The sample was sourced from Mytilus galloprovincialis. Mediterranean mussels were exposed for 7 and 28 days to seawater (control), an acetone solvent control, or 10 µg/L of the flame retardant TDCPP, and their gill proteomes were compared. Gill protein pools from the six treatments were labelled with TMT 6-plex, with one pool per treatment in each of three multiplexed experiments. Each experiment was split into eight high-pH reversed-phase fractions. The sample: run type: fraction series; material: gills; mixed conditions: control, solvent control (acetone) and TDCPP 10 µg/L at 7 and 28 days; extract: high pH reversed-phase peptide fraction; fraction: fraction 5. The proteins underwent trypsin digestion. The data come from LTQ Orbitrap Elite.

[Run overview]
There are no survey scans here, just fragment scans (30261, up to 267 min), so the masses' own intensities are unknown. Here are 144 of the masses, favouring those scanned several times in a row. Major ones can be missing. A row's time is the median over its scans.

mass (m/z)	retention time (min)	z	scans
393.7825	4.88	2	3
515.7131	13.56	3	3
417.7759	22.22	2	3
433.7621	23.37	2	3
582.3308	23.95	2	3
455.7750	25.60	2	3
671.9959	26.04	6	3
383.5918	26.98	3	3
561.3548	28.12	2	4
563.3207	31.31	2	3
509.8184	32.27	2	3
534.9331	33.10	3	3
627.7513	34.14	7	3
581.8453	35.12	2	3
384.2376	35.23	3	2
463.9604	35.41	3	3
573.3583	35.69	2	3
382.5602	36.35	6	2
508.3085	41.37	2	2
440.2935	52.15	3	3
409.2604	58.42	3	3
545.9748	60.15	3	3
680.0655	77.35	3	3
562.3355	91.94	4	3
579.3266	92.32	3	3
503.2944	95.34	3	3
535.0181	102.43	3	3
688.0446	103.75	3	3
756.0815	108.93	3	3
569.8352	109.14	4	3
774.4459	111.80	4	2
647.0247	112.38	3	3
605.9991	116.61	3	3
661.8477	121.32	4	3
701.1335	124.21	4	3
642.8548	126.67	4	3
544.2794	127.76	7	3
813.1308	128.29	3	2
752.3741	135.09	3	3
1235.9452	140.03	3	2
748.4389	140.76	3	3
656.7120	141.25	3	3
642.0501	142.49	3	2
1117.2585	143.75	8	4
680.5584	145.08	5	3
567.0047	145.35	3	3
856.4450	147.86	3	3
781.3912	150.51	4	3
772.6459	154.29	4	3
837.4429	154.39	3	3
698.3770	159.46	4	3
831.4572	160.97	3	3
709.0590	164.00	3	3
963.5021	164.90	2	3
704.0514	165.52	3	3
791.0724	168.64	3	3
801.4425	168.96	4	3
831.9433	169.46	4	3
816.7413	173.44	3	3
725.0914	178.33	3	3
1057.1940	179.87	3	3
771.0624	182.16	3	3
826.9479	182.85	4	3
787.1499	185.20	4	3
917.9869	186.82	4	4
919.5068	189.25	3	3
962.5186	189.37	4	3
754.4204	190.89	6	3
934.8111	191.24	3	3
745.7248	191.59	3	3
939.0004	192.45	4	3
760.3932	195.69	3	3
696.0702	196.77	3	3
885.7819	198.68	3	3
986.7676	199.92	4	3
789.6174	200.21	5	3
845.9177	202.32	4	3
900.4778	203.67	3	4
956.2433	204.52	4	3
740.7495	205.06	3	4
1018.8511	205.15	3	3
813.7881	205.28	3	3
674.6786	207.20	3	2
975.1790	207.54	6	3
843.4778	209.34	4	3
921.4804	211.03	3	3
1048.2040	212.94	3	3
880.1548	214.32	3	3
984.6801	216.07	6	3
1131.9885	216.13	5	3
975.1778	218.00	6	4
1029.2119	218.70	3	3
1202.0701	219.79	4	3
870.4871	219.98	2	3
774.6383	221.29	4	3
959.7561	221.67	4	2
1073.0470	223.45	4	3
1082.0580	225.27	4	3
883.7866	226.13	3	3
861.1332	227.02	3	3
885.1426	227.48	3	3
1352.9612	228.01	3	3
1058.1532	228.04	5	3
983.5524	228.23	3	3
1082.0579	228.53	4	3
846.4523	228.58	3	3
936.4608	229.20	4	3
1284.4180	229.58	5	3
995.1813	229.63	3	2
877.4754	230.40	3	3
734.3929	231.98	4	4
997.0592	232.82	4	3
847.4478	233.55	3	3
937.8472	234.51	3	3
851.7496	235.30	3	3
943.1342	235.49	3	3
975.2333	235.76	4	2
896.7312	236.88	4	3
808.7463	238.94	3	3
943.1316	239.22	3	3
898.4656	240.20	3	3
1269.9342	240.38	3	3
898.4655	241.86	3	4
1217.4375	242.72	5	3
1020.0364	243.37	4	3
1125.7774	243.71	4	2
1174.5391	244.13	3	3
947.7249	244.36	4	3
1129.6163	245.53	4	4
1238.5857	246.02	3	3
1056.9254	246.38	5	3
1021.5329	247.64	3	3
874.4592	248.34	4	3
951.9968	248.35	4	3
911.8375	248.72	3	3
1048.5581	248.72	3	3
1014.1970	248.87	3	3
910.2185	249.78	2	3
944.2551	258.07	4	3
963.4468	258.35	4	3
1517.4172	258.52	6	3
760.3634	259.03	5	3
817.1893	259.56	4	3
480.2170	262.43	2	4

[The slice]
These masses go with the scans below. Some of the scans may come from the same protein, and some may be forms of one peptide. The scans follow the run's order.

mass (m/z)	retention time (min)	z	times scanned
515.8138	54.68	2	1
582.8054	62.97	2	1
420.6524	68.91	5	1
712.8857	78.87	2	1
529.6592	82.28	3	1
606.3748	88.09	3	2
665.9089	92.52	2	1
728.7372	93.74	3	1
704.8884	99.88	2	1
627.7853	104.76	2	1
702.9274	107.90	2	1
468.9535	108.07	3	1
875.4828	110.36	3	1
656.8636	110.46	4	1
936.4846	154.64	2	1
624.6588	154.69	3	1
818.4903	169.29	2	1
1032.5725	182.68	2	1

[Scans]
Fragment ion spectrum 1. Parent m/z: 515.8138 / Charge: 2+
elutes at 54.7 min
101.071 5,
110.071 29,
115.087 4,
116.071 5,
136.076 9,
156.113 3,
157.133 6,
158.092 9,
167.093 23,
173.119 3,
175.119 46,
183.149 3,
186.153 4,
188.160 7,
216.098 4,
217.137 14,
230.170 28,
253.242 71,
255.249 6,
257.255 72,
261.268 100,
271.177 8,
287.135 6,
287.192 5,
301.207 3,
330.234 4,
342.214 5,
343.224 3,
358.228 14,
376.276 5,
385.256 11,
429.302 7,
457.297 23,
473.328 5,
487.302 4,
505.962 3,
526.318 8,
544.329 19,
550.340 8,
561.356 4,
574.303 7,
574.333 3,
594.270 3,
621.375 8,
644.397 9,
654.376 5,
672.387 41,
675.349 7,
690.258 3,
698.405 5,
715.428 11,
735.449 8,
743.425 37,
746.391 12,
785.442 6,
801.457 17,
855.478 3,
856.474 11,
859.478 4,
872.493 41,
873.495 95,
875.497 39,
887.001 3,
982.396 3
Matched peaks: 175.119 -> y1+ +R; 487.302 -> y4+ +QAL; 574.333 -> y5+ +S; 287.192 -> b1+ +(tmt)-G; 358.228 -> b2+ +A; 457.297 -> b3+ +V; 544.329 -> b4+ +S; 672.387 -> b5+ +Q; 743.425 -> b6+ +A; 158.092 -> y1-NH3+; 271.177 -> y2-NH3+; 342.214 -> y3-NH3+; 526.318 -> b4-H2O+; 654.376 -> b5-H2O+; 330.234 -> a2+; 429.302 -> a3+; 644.397 -> a5+; 715.428 -> a6+; 287.135 -> int(SQA); 101.071 -> imm Q; 230.170 -> whole tag
Best match: (tmt)-GAVSQALR
Probability correct: 0.95
From: Poly [ADP-ribose] polymerase (MGAL_10B087409, A0A8B6D7V5)

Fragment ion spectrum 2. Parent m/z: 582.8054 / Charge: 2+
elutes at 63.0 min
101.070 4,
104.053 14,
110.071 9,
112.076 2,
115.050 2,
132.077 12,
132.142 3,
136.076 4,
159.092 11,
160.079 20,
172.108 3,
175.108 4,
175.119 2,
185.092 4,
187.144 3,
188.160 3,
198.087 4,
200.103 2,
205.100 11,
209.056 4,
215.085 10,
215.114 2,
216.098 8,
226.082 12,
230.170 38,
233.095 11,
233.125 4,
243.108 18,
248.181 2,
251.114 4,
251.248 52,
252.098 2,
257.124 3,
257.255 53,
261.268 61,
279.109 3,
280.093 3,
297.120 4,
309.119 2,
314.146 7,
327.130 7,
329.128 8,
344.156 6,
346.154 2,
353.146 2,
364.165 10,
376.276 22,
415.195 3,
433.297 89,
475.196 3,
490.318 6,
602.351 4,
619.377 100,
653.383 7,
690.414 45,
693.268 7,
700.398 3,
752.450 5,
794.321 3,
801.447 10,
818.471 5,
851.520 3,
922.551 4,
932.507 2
Matched peaks: 376.276 -> y1+ +K(tmt); 433.297 -> y2+ +G; 619.377 -> y3+ +W; 690.414 -> y4+ +A; 818.471 -> y5+ +Q; 932.507 -> y6+ +N; 233.095 -> b2+ +MT; 475.196 -> b4+ +NQ; 602.351 -> y3-NH3+; 801.447 -> y5-NH3+; 215.085 -> b2-H2O+; 329.128 -> b3-H2O+; 205.100 -> a2+; 172.108 -> int(QA-CO); 198.087 -> int(TN-H2O); 200.103 -> int(QA); 215.114 -> int(NQ-CO); 216.098 -> int(TN); 243.108 -> int(NQ); 314.146 -> int(NQA); 344.156 -> int(TNQ); 415.195 -> int(TNQA); 101.070 -> imm Q; 104.053 -> imm M; 159.092 -> imm W; 230.170 -> whole tag
Best match: MTNQAWGK(tmt)
Probability correct: 0.99
From: Tubulin polymerization-promoting protein family member 3 (MGAL_10B070910, A0A8B6EIH5)

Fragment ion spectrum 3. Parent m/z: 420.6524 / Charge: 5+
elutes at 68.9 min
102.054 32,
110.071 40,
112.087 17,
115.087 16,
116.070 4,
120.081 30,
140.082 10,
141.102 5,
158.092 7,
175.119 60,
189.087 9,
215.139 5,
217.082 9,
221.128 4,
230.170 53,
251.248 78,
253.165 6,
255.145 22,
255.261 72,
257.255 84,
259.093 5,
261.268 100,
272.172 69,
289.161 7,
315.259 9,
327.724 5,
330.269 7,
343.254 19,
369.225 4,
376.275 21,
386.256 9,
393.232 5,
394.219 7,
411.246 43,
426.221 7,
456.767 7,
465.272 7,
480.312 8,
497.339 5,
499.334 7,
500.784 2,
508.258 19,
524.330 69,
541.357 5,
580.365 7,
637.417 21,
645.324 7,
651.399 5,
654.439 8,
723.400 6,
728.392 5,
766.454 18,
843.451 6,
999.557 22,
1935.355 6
Matched peaks: 175.119 -> y1+ +R; 272.172 -> y2+ +P; 541.357 -> y4+ +LR; 654.439 -> y5+ +L; 327.724 -> y5++; 456.767 -> y7++ +EE; 999.557 -> y8+ +S; 343.254 -> b1+ +(tmt)-I; 723.400 -> b8++; 158.092 -> y1-NH3+; 255.145 -> y2-NH3+; 411.246 -> y3-NH3+; 524.330 -> y4-NH3+; 637.417 -> y5-NH3+; 766.454 -> y6-NH3+; 315.259 -> a1+; 102.054 -> imm E; 112.087 -> imm R-NH3; 230.170 -> whole tag
Best match: (tmt)-IK(tmt)REDSEELLRPR
Probability correct: 0.99
From: Tyrosine-protein kinase (MGAL_10B051733, A0A8B6C3T8)

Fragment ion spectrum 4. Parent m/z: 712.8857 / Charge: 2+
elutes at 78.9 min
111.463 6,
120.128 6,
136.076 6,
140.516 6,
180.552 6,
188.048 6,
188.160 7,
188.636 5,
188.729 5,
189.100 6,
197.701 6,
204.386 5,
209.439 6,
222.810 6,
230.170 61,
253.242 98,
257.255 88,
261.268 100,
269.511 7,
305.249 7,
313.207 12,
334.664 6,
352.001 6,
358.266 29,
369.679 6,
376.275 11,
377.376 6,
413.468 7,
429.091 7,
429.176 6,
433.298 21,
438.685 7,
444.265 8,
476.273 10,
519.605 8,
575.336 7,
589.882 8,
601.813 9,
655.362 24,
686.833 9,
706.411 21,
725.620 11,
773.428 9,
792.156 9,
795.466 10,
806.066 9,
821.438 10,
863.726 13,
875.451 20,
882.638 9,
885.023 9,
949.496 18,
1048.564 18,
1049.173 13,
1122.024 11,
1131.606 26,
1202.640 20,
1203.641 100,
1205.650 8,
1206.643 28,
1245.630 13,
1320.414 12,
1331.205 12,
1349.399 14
Matched peaks: 376.275 -> y1+ +K(tmt); 433.298 -> y2+ +G; 706.411 -> y4+ +C(cam)I; 821.438 -> y5+ +D; 949.496 -> y6+ +Q; 1048.564 -> y7+ +V; 476.273 -> b2+ +(tmt)-M(ox)V; 358.266 -> y1-H2O+; 655.362 -> b4-CH4SO+; 230.170 -> whole tag
Best match: (tmt)-M(ox)VQDC(cam)IGK(tmt)
Probability correct: 0.70
Also possible: (tmt)-M(ox)VQDC(cam)LGK(tmt) - 0.20
From: Tubulin polymerization-promoting protein family member 3 (MGAL_10B070910, A0A8B6EIH5)

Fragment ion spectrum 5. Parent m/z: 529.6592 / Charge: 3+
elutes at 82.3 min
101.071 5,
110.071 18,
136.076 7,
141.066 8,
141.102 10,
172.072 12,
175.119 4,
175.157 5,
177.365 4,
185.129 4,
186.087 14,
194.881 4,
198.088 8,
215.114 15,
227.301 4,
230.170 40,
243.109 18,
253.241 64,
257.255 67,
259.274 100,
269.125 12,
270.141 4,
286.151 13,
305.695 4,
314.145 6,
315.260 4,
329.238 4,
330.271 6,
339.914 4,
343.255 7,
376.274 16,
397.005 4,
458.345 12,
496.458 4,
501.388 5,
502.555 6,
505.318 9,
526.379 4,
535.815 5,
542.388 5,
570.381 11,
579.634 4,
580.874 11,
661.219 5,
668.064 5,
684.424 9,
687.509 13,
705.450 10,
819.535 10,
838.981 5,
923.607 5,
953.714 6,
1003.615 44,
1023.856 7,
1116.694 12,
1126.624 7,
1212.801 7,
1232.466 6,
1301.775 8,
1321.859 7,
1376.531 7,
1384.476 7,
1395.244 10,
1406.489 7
Matched peaks: 376.274 -> y1+ +K(tmt); 505.318 -> y2+ +E; 580.874 -> y6++; 186.087 -> b3+ +AGG; 243.109 -> b4+ +G; 314.145 -> b5+ +A; 101.071 -> a2+; 215.114 -> a4+; 286.151 -> a5+; 230.170 -> whole tag
Best match: AGGGALNALK(tmt)EK(tmt)
Probability correct: 0.85
From: Tropomyosin (MGAL_10B038529, A0A8B6F509)

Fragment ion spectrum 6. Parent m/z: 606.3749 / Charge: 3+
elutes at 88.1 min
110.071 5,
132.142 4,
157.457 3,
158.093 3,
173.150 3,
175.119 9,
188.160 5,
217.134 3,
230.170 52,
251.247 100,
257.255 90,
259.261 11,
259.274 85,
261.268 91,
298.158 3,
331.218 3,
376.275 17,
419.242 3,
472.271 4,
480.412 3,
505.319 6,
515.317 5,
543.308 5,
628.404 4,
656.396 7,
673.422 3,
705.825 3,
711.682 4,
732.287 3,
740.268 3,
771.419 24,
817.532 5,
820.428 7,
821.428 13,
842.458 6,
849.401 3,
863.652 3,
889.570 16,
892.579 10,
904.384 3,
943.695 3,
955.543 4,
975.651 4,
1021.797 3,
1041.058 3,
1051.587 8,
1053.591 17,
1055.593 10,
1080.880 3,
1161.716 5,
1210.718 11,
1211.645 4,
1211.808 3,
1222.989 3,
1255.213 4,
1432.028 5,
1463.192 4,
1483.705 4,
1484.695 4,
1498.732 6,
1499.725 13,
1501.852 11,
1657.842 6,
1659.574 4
Matched peaks: 376.275 -> y1+ +K(tmt); 505.319 -> y2+ +E; 975.651 -> y4+ +LK(tmt); 1161.716 -> y6+ +N(deam)A; 673.422 -> y8++ +AL; 472.271 -> b4+; 543.308 -> b5+ +A; 656.396 -> b6+ +L; 771.419 -> b7+ +N(deam); 842.458 -> b8+ +A; 955.543 -> b9+ +L; 515.317 -> a5+; 230.170 -> whole tag
Best match: (tmt)-AGGGALN(deam)ALK(tmt)EK(tmt)
Probability correct: 0.90
From: Tropomyosin (MGAL_10B038529, A0A8B6F509)

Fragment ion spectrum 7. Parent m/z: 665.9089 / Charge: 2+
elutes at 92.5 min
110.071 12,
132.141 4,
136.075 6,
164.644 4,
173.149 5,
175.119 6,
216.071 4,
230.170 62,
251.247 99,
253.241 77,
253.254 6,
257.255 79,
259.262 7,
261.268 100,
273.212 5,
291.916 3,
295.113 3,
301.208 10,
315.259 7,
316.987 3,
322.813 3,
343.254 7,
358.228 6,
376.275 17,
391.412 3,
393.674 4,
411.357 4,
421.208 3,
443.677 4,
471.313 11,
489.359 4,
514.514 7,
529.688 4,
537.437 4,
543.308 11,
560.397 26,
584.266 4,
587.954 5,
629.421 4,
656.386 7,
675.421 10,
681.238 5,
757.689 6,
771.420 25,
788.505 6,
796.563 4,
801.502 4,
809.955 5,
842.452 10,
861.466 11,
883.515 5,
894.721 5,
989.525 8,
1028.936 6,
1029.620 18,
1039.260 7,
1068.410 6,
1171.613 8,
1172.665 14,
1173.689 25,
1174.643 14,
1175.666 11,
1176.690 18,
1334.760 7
Compared with scan 6, this peptide measures about 486.30 Da lighter. Shared peaks include that scan's b5+, b6+, b7+, b8+ and y1+. Shifted by that mass: that scan's y4+ to 489.359 (y2+ here), y6+ to 675.421 (y4+ here).
Matched peaks: 376.275 -> y1+ +K(tmt); 489.359 -> y2+ +L; 560.397 -> y3+ +A; 675.421 -> y4+ +N(deam); 788.505 -> y5+ +L; 301.208 -> b1+ +(tmt)-A; 358.228 -> b2+ +G; 543.308 -> b5+ +GGA; 656.386 -> b6+ +L; 771.420 -> b7+ +N(deam); 842.452 -> b8+ +A; 273.212 -> a1+; 230.170 -> whole tag
Best match: (tmt)-AGGGALN(deam)ALK(tmt)
Probability correct: 0.99
From: Tropomyosin (MGAL_10B038529, A0A8B6F509)

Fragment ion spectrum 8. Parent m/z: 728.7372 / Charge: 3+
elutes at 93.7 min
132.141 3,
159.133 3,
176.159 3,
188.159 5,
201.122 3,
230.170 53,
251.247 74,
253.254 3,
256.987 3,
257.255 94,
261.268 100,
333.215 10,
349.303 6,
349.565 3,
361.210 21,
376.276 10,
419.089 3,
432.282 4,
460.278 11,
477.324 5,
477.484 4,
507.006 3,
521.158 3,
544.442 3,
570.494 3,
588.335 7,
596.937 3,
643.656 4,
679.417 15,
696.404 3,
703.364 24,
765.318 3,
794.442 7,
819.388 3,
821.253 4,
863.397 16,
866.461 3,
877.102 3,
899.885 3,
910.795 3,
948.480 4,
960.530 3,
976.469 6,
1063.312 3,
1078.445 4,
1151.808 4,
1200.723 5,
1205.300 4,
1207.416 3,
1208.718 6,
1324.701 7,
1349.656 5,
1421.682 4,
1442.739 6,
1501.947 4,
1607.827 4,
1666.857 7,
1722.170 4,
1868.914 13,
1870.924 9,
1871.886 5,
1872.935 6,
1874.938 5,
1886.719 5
Matched peaks: 376.276 -> y1+ +K(tmt); 477.324 -> y2+ +T; 679.417 -> y4+ +TT; 794.442 -> y5+ +D; 1208.718 -> y7+ +GK(tmt); 361.210 -> b1+ +(tmt)-M; 460.278 -> b2+ +V; 588.335 -> b3+ +Q; 703.364 -> b4+ +D; 863.397 -> b5+ +C(cam); 976.469 -> b6+ +I; 333.215 -> a1+; 432.282 -> a2+; 948.480 -> a6+; 230.170 -> whole tag
Best match: (tmt)-MVQDC(cam)IGK(tmt)DTTTK(tmt)
Probability correct: 0.99
From: Tubulin polymerization-promoting protein family member 3 (MGAL_10B070910, A0A8B6EIH5)

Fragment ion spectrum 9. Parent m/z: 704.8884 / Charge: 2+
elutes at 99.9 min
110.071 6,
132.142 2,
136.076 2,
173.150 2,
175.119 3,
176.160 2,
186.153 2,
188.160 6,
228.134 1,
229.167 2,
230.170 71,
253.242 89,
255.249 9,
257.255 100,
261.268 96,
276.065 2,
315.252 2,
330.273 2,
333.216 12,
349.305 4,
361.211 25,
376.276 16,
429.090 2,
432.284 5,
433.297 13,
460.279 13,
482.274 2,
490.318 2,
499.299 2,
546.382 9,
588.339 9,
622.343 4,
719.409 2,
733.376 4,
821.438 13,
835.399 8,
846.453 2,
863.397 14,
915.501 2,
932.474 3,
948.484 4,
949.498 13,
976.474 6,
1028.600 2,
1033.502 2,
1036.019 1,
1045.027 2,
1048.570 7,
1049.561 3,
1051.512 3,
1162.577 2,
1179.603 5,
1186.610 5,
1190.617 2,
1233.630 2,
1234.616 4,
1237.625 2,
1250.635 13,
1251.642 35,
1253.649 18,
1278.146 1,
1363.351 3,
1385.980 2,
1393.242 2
Against scan 8, this peptide measures about 775.43 Da lighter. Shared peaks include scan 8's b1+, b2+, b3+, b5+, b6+ and y1+. Moved by the same mass: that scan's y7+ to 433.297 (y2+ here).
Matched peaks: 376.276 -> y1+ +K(tmt); 433.297 -> y2+ +G; 546.382 -> y3+ +I; 821.438 -> y5+ +DC(cam); 949.498 -> y6+ +Q; 1048.570 -> y7+ +V; 361.211 -> b1+ +(tmt)-M; 460.279 -> b2+ +V; 588.339 -> b3+ +Q; 863.397 -> b5+ +DC(cam); 976.474 -> b6+ +I; 1033.502 -> b7+ +G; 932.474 -> y6-NH3+; 333.216 -> a1+; 432.284 -> a2+; 835.399 -> a5+; 948.484 -> a6+; 230.170 -> whole tag
Best match: (tmt)-MVQDC(cam)IGK(tmt)
Probability correct: 0.75
Also possible: (tmt)-MVQDC(cam)LGK(tmt) - 0.20
From: Tubulin polymerization-promoting protein family member 3 (MGAL_10B070910, A0A8B6EIH5)

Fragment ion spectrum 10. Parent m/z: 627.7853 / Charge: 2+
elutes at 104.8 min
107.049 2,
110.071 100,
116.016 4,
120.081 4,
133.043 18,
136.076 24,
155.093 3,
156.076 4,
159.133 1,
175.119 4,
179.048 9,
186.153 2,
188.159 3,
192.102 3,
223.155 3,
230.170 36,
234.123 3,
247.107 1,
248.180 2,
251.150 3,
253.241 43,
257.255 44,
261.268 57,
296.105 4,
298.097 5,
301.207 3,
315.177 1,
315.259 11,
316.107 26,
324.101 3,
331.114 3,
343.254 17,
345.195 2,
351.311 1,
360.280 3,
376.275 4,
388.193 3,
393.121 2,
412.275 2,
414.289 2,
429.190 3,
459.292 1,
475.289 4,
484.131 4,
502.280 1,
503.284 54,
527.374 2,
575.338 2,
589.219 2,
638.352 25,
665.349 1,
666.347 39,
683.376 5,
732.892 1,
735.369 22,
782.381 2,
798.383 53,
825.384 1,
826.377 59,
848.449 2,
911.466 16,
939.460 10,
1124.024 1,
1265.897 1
Matched peaks: 179.048 -> y1+ +C(cam); 316.107 -> y2+ +H; 429.190 -> y3+ +L; 589.219 -> y4+ +C(cam); 343.254 -> b1+ +(tmt)-I; 503.284 -> b2+ +C(cam); 666.347 -> b3+ +Y; 826.377 -> b4+ +C(cam); 939.460 -> b5+ +L; 298.097 -> y2-H2O+; 315.259 -> a1+; 475.289 -> a2+; 638.352 -> a3+; 798.383 -> a4+; 911.466 -> a5+; 223.155 -> int(LH-CO); 251.150 -> int(LH); 296.105 -> int(C(cam)Y-CO); 324.101 -> int(C(cam)Y); 484.131 -> int(C(cam)YC(cam)); 110.071 -> imm H; 133.043 -> imm C(cam); 136.076 -> imm Y; 230.170 -> whole tag
Best match: (tmt)-IC(cam)YC(cam)LHC(cam)
Probability correct: 0.98
From: Myticin C (mync_MYTGA, A7DWX0)

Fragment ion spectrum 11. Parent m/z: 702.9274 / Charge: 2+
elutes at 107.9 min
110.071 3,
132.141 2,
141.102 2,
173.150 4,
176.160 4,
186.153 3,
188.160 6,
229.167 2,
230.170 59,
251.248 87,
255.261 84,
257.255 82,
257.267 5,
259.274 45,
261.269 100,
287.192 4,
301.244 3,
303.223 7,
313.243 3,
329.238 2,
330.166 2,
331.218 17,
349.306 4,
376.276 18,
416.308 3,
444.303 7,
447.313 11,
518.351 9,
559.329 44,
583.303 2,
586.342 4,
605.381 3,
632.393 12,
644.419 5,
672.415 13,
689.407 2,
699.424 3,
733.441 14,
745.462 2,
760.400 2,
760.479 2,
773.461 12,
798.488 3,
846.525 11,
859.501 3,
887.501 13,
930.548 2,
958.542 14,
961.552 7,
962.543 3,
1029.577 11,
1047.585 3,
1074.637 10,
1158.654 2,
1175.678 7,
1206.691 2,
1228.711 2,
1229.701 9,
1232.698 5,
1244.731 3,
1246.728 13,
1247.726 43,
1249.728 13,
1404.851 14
Matched peaks: 376.276 -> y1+ +K(tmt); 447.313 -> y2+ +A; 518.351 -> y3+ +A; 632.393 -> y4+ +N; 733.441 -> y5+ +T; 846.525 -> y6+ +L; 961.552 -> y7+ +D; 1074.637 -> y8+ +L; 331.218 -> b1+ +(tmt)-T; 444.303 -> b2+ +L; 559.329 -> b3+ +D; 672.415 -> b4+ +L; 773.461 -> b5+ +T; 887.501 -> b6+ +N; 958.542 -> b7+ +A; 1029.577 -> b8+ +A; 303.223 -> a1+; 416.308 -> a2+; 644.419 -> a4+; 745.462 -> a5+; 930.548 -> a7+; 1404.851 -> parent+; 330.166 -> int(DLT); 230.170 -> whole tag
Best match: (tmt)-TLDLTNAAK(tmt)
Probability correct: 0.99
From: Tubulin polymerization-promoting protein family member 3 (MGAL_10B070910, A0A8B6EIH5)
Apparently also in the isolation window: (tmt)-VEQLVTQK(tmt), charge 2, m/z 701.94; its peaks: 586.342 -> b3+; 605.381 -> y3+; 699.424 -> b4+; 798.488 -> b5+

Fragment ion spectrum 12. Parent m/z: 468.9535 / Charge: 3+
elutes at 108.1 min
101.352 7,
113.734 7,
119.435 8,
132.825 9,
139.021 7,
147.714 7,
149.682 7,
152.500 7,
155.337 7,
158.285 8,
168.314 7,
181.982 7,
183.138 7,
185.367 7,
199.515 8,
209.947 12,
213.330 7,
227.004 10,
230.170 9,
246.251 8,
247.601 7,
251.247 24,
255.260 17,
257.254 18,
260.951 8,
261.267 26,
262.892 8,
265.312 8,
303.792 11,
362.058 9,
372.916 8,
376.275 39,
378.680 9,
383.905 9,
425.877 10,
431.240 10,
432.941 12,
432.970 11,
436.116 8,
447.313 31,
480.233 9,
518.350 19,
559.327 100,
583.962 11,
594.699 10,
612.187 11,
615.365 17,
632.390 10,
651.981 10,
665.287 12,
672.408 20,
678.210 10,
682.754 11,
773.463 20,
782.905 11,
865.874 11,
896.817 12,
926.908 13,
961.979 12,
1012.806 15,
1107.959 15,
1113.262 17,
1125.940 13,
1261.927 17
Same neutral mass as scan 11, in a different charge state and at about the same time. The peaks in common include scan 11's b3+, b4+, b5+, y1+, y2+, y3+ and y4+.
Matched peaks: 376.275 -> y1+ +K(tmt); 447.313 -> y2+ +A; 518.350 -> y3+ +A; 632.390 -> y4+ +N; 559.327 -> b3+ +(tmt)-TLD; 672.408 -> b4+ +L; 773.463 -> b5+ +T; 615.365 -> y4-NH3+; 230.170 -> whole tag
Best match: (tmt)-TLDLTNAAK(tmt)
Probability correct: 0.99
From: Tubulin polymerization-promoting protein family member 3 (MGAL_10B070910, A0A8B6EIH5)

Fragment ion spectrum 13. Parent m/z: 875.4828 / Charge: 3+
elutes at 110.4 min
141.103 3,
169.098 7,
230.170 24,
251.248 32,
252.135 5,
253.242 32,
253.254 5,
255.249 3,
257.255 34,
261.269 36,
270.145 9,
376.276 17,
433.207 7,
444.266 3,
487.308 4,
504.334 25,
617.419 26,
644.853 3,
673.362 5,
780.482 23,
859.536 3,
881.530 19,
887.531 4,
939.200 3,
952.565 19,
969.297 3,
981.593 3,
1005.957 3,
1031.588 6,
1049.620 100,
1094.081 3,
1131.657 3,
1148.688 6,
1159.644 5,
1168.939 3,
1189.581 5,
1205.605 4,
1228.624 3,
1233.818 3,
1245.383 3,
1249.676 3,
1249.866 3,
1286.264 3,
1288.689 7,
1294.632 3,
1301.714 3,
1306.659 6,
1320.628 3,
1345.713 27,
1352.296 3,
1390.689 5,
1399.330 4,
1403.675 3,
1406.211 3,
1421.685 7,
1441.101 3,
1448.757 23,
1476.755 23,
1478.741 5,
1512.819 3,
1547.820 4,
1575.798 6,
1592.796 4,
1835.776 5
Matched peaks: 376.276 -> y1+ +K(tmt); 504.334 -> y2+ +Q; 617.419 -> y3+ +L; 780.482 -> y4+ +Y; 881.530 -> y5+ +T; 952.565 -> y6+ +A; 1049.620 -> y7+ +P; 1148.688 -> y8+ +V; 887.531 -> b4+; 444.266 -> b4++; 1031.588 -> b6+ +SG; 1159.644 -> b7+ +Q; 1288.689 -> b8+ +E; 644.853 -> b8++; 1345.713 -> b9+ +G; 673.362 -> b9++; 1476.755 -> b10+ +M; 487.308 -> y2-NH3+; 1131.657 -> y8-NH3+; 1448.757 -> y11-NH3+; 859.536 -> a4+; 141.103 -> int(PA-CO); 169.098 -> int(PA); 252.135 -> int(PAT-H2O); 270.145 -> int(PAT); 433.207 -> int(PATY); 230.170 -> whole tag
Best match: (tmt)-GK(tmt)NESGQEGMVPATYLQK(tmt)
Probability correct: 0.99
From: Tyrosine-protein kinase (MGAL_10B051733, A0A8B6C3T8)

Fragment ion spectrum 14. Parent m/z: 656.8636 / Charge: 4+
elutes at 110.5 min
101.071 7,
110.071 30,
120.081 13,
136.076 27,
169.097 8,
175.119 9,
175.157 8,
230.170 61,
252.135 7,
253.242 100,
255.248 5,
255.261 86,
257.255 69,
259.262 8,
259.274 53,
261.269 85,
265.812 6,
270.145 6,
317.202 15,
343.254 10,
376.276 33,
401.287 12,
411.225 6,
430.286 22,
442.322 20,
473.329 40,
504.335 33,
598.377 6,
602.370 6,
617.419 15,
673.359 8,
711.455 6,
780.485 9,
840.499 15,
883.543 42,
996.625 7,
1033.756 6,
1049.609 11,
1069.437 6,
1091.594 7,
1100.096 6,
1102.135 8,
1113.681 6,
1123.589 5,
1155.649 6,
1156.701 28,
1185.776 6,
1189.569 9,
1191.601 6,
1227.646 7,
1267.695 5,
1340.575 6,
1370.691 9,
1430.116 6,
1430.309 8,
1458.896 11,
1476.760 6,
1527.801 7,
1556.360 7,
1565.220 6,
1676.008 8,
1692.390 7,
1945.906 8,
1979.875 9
Same neutral mass as scan 13, at another charge and at about the same time. Recurring here: scan 13's b9++, b10+, y1+, y2+, y3+, y4+ and y7+.
Matched peaks: 376.276 -> y1+ +K(tmt); 504.335 -> y2+ +Q; 617.419 -> y3+ +L; 780.485 -> y4+ +Y; 1049.609 -> y7+ +PAT; 673.359 -> b9++; 1476.760 -> b10+ +M; 101.071 -> imm Q; 136.076 -> imm Y; 230.170 -> whole tag
Best match: (tmt)-GK(tmt)NESGQEGMVPATYLQK(tmt)
Probability correct: 0.90
From: Tyrosine-protein kinase (MGAL_10B051733, A0A8B6C3T8)

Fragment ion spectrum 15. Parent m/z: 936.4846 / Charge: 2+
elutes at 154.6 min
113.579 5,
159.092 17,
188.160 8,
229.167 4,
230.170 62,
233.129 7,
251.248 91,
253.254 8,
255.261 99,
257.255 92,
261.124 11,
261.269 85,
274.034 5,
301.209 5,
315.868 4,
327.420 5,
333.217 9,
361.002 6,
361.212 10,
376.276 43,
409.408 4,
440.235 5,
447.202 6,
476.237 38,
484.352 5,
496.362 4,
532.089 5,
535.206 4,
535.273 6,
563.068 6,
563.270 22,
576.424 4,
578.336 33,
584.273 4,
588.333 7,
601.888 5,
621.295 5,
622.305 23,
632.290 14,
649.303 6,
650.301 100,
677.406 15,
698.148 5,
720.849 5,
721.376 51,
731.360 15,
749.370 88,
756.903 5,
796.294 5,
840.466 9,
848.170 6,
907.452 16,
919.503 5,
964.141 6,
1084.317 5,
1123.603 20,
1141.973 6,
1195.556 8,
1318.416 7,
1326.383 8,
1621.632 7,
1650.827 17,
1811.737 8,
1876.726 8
Matched peaks: 376.276 -> y1+ +K(tmt); 578.336 -> y3+ +SD; 677.406 -> y4+ +V; 840.466 -> y5+ +Y; 1123.603 -> y7+ +WP; 361.212 -> b1+ +(tmt)-M; 476.237 -> b2+ +D; 563.270 -> b3+ +S; 650.301 -> b4+ +S; 749.370 -> b5+ +V; 1195.556 -> b8+ +WPY; 919.503 -> y6-H2O+; 632.290 -> b4-H2O+; 731.360 -> b5-H2O+; 333.217 -> a1+; 535.273 -> a3+; 622.305 -> a4+; 721.376 -> a5+; 447.202 -> int(WPY); 159.092 -> imm W; 230.170 -> whole tag
Best match: (tmt)-MDSSVWPYVSDK(tmt)
Probability correct: 0.99
From: Tubulin polymerization-promoting protein family member 3 (MGAL_10B070910, A0A8B6EIH5)

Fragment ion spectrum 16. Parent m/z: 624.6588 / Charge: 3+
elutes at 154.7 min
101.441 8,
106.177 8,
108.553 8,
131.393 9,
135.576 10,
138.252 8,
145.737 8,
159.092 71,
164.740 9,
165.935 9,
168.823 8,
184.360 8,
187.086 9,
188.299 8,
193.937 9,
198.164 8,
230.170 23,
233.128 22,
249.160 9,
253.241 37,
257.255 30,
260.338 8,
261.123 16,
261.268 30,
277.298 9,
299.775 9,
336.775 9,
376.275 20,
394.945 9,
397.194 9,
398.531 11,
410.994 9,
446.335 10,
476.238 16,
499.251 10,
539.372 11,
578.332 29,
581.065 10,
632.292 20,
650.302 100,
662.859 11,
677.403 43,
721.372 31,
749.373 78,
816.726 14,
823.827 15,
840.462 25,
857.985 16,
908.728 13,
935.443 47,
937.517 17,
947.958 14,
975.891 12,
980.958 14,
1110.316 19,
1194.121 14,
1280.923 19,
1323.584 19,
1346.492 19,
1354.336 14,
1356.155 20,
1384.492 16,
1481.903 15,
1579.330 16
The same neutral mass as scan 15, in a different charge state and at about the same time. The peaks in common include that scan's b2+, b4+, b5+, y1+, y3+, y4+ and y5+.
Matched peaks: 376.275 -> y1+ +K(tmt); 578.332 -> y3+ +SD; 677.403 -> y4+ +V; 840.462 -> y5+ +Y; 937.517 -> y6+ +P; 476.238 -> b2+ +(tmt)-MD; 650.302 -> b4+ +SS; 749.373 -> b5+ +V; 935.443 -> b6+ +W; 632.292 -> b4-H2O+; 721.372 -> a5+; 159.092 -> imm W; 230.170 -> whole tag
Best match: (tmt)-MDSSVWPYVSDK(tmt)
Probability correct: 0.99
From: Tubulin polymerization-promoting protein family member 3 (MGAL_10B070910, A0A8B6EIH5)

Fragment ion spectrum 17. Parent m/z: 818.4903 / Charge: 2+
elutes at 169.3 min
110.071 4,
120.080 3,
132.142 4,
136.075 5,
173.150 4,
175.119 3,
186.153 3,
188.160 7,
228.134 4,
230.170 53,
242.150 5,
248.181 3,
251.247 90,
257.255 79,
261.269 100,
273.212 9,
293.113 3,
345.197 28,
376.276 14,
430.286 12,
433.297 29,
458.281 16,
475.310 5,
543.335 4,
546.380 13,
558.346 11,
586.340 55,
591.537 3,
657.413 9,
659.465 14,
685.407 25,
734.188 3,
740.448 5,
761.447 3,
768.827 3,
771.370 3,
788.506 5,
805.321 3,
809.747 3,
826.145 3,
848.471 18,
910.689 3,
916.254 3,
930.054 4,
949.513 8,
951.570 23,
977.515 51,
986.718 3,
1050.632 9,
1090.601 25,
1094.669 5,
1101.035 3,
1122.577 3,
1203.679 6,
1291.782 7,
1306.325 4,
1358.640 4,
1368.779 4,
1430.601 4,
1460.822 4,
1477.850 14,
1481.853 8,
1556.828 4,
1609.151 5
Matched peaks: 376.276 -> y1+ +K(tmt); 433.297 -> y2+ +G; 546.380 -> y3+ +I; 659.465 -> y4+ +L; 788.506 -> y5+ +E; 951.570 -> y6+ +Y; 1050.632 -> y7+ +V; 1291.782 -> y9+ +LQ; 345.197 -> b1+ +(tmt)-D; 458.281 -> b2+ +L; 586.340 -> b3+ +Q; 685.407 -> b4+ +V; 848.471 -> b5+ +Y; 977.515 -> b6+ +E; 1090.601 -> b7+ +L; 1203.679 -> b8+ +I; 430.286 -> a2+; 558.346 -> a3+; 657.413 -> a4+; 949.513 -> a6+; 228.134 -> int(QV); 242.150 -> int(LQ); 293.113 -> int(YE); 136.075 -> imm Y; 230.170 -> whole tag
Best match: (tmt)-DLQVYELIGK(tmt)
Probability correct: 0.99
From: Tyrosine-protein kinase (MGAL_10B051733, A0A8B6C3T8)

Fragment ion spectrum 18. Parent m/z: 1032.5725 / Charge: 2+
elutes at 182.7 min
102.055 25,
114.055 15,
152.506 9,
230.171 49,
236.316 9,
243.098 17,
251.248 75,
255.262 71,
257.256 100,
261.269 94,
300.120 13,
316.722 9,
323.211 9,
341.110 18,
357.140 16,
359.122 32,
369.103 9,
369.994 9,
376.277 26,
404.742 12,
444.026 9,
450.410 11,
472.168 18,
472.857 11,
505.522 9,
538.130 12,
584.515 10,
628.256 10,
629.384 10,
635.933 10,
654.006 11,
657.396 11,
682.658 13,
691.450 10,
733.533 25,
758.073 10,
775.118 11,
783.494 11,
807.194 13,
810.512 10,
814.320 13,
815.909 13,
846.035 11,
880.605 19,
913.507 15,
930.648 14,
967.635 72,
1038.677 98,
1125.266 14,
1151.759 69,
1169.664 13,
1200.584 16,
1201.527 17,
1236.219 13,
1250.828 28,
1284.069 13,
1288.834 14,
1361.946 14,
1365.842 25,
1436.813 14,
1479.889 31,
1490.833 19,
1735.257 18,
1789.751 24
Matched peaks: 376.277 -> y1+ +K(tmt); 733.533 -> y2+ +K(tmt); 880.605 -> y3+ +F; 967.635 -> y4+ +S; 1038.677 -> y5+ +A; 1151.759 -> y6+ +I; 1250.828 -> y7+ +V; 1365.842 -> y8+ +D; 1479.889 -> y9+ +N; 114.055 -> b1+ +(ac)-A; 243.098 -> b2+ +E; 300.120 -> b3+ +G; 357.140 -> b4+ +G; 472.168 -> b5+ +D; 814.320 -> b8+ +IND; 359.122 -> int(EGGD); 102.055 -> imm E; 230.171 -> whole tag
Best match: (ac)-AEGGDINDVIASFK(tmt)K(tmt)
Probability correct: 0.99
From: Tubulin polymerization-promoting protein family member 3 (MGAL_10B070910, A0A8B6EIH5)

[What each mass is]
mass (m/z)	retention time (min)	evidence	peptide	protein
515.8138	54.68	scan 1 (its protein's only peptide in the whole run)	(tmt)-GAVSQALR	Poly [ADP-ribose] polymerase (A0A8B6D7V5) (rests on one peptide)
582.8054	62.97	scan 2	MTNQAWGK(tmt)	Tubulin polymerization-promoting protein family member 3 (A0A8B6EIH5)
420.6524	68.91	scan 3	(tmt)-IK(tmt)REDSEELLRPR	Tyrosine-protein kinase (A0A8B6C3T8)
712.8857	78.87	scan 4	(tmt)-M(ox)VQDC(cam)IGK(tmt) (I or L uncertain)	Tubulin polymerization-promoting protein family member 3 (A0A8B6EIH5)
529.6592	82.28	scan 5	AGGGALNALK(tmt)EK(tmt)	Tropomyosin (A0A8B6F509)
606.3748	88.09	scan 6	(tmt)-AGGGALN(deam)ALK(tmt)EK(tmt)	Tropomyosin (A0A8B6F509)
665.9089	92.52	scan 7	(tmt)-AGGGALN(deam)ALK(tmt)	Tropomyosin (A0A8B6F509)
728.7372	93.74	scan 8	(tmt)-MVQDC(cam)IGK(tmt)DTTTK(tmt)	Tubulin polymerization-promoting protein family member 3 (A0A8B6EIH5)
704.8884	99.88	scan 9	(tmt)-MVQDC(cam)IGK(tmt) (I or L uncertain)	Tubulin polymerization-promoting protein family member 3 (A0A8B6EIH5)
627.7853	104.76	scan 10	(tmt)-IC(cam)YC(cam)LHC(cam)	Myticin C (A7DWX0)
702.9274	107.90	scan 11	(tmt)-TLDLTNAAK(tmt)	Tubulin polymerization-promoting protein family member 3 (A0A8B6EIH5)
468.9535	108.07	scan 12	(tmt)-TLDLTNAAK(tmt)	Tubulin polymerization-promoting protein family member 3 (A0A8B6EIH5)
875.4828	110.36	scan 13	(tmt)-GK(tmt)NESGQEGMVPATYLQK(tmt)	Tyrosine-protein kinase (A0A8B6C3T8)
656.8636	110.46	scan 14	(tmt)-GK(tmt)NESGQEGMVPATYLQK(tmt)	Tyrosine-protein kinase (A0A8B6C3T8)
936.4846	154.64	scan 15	(tmt)-MDSSVWPYVSDK(tmt)	Tubulin polymerization-promoting protein family member 3 (A0A8B6EIH5)
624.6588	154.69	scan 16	(tmt)-MDSSVWPYVSDK(tmt)	Tubulin polymerization-promoting protein family member 3 (A0A8B6EIH5)
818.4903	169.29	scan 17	(tmt)-DLQVYELIGK(tmt)	Tyrosine-protein kinase (A0A8B6C3T8)
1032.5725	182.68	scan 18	(ac)-AEGGDINDVIASFK(tmt)K(tmt)	Tubulin polymerization-promoting protein family member 3 (A0A8B6EIH5)

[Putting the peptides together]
- Scans 2, 4, 8, 9, 11, 12, 15, 16 and 18: 6 peptides of Tubulin polymerization-promoting protein family member 3 (MGAL_10B070910, A0A8B6EIH5). These scans cover residues 2-16, 31-51, 54-65 and 69-77 of its 179 residues.
- Scans 3, 13, 14 and 17: 3 peptides of Tyrosine-protein kinase (MGAL_10B051733, A0A8B6C3T8). These scans cover residues 55-72, 88-100 and 198-207 of its 451 residues.
- Scans 5, 6 and 7: 2 peptides of Tropomyosin (MGAL_10B038529, A0A8B6F509). These scans cover residues 5-16 of its 227 residues.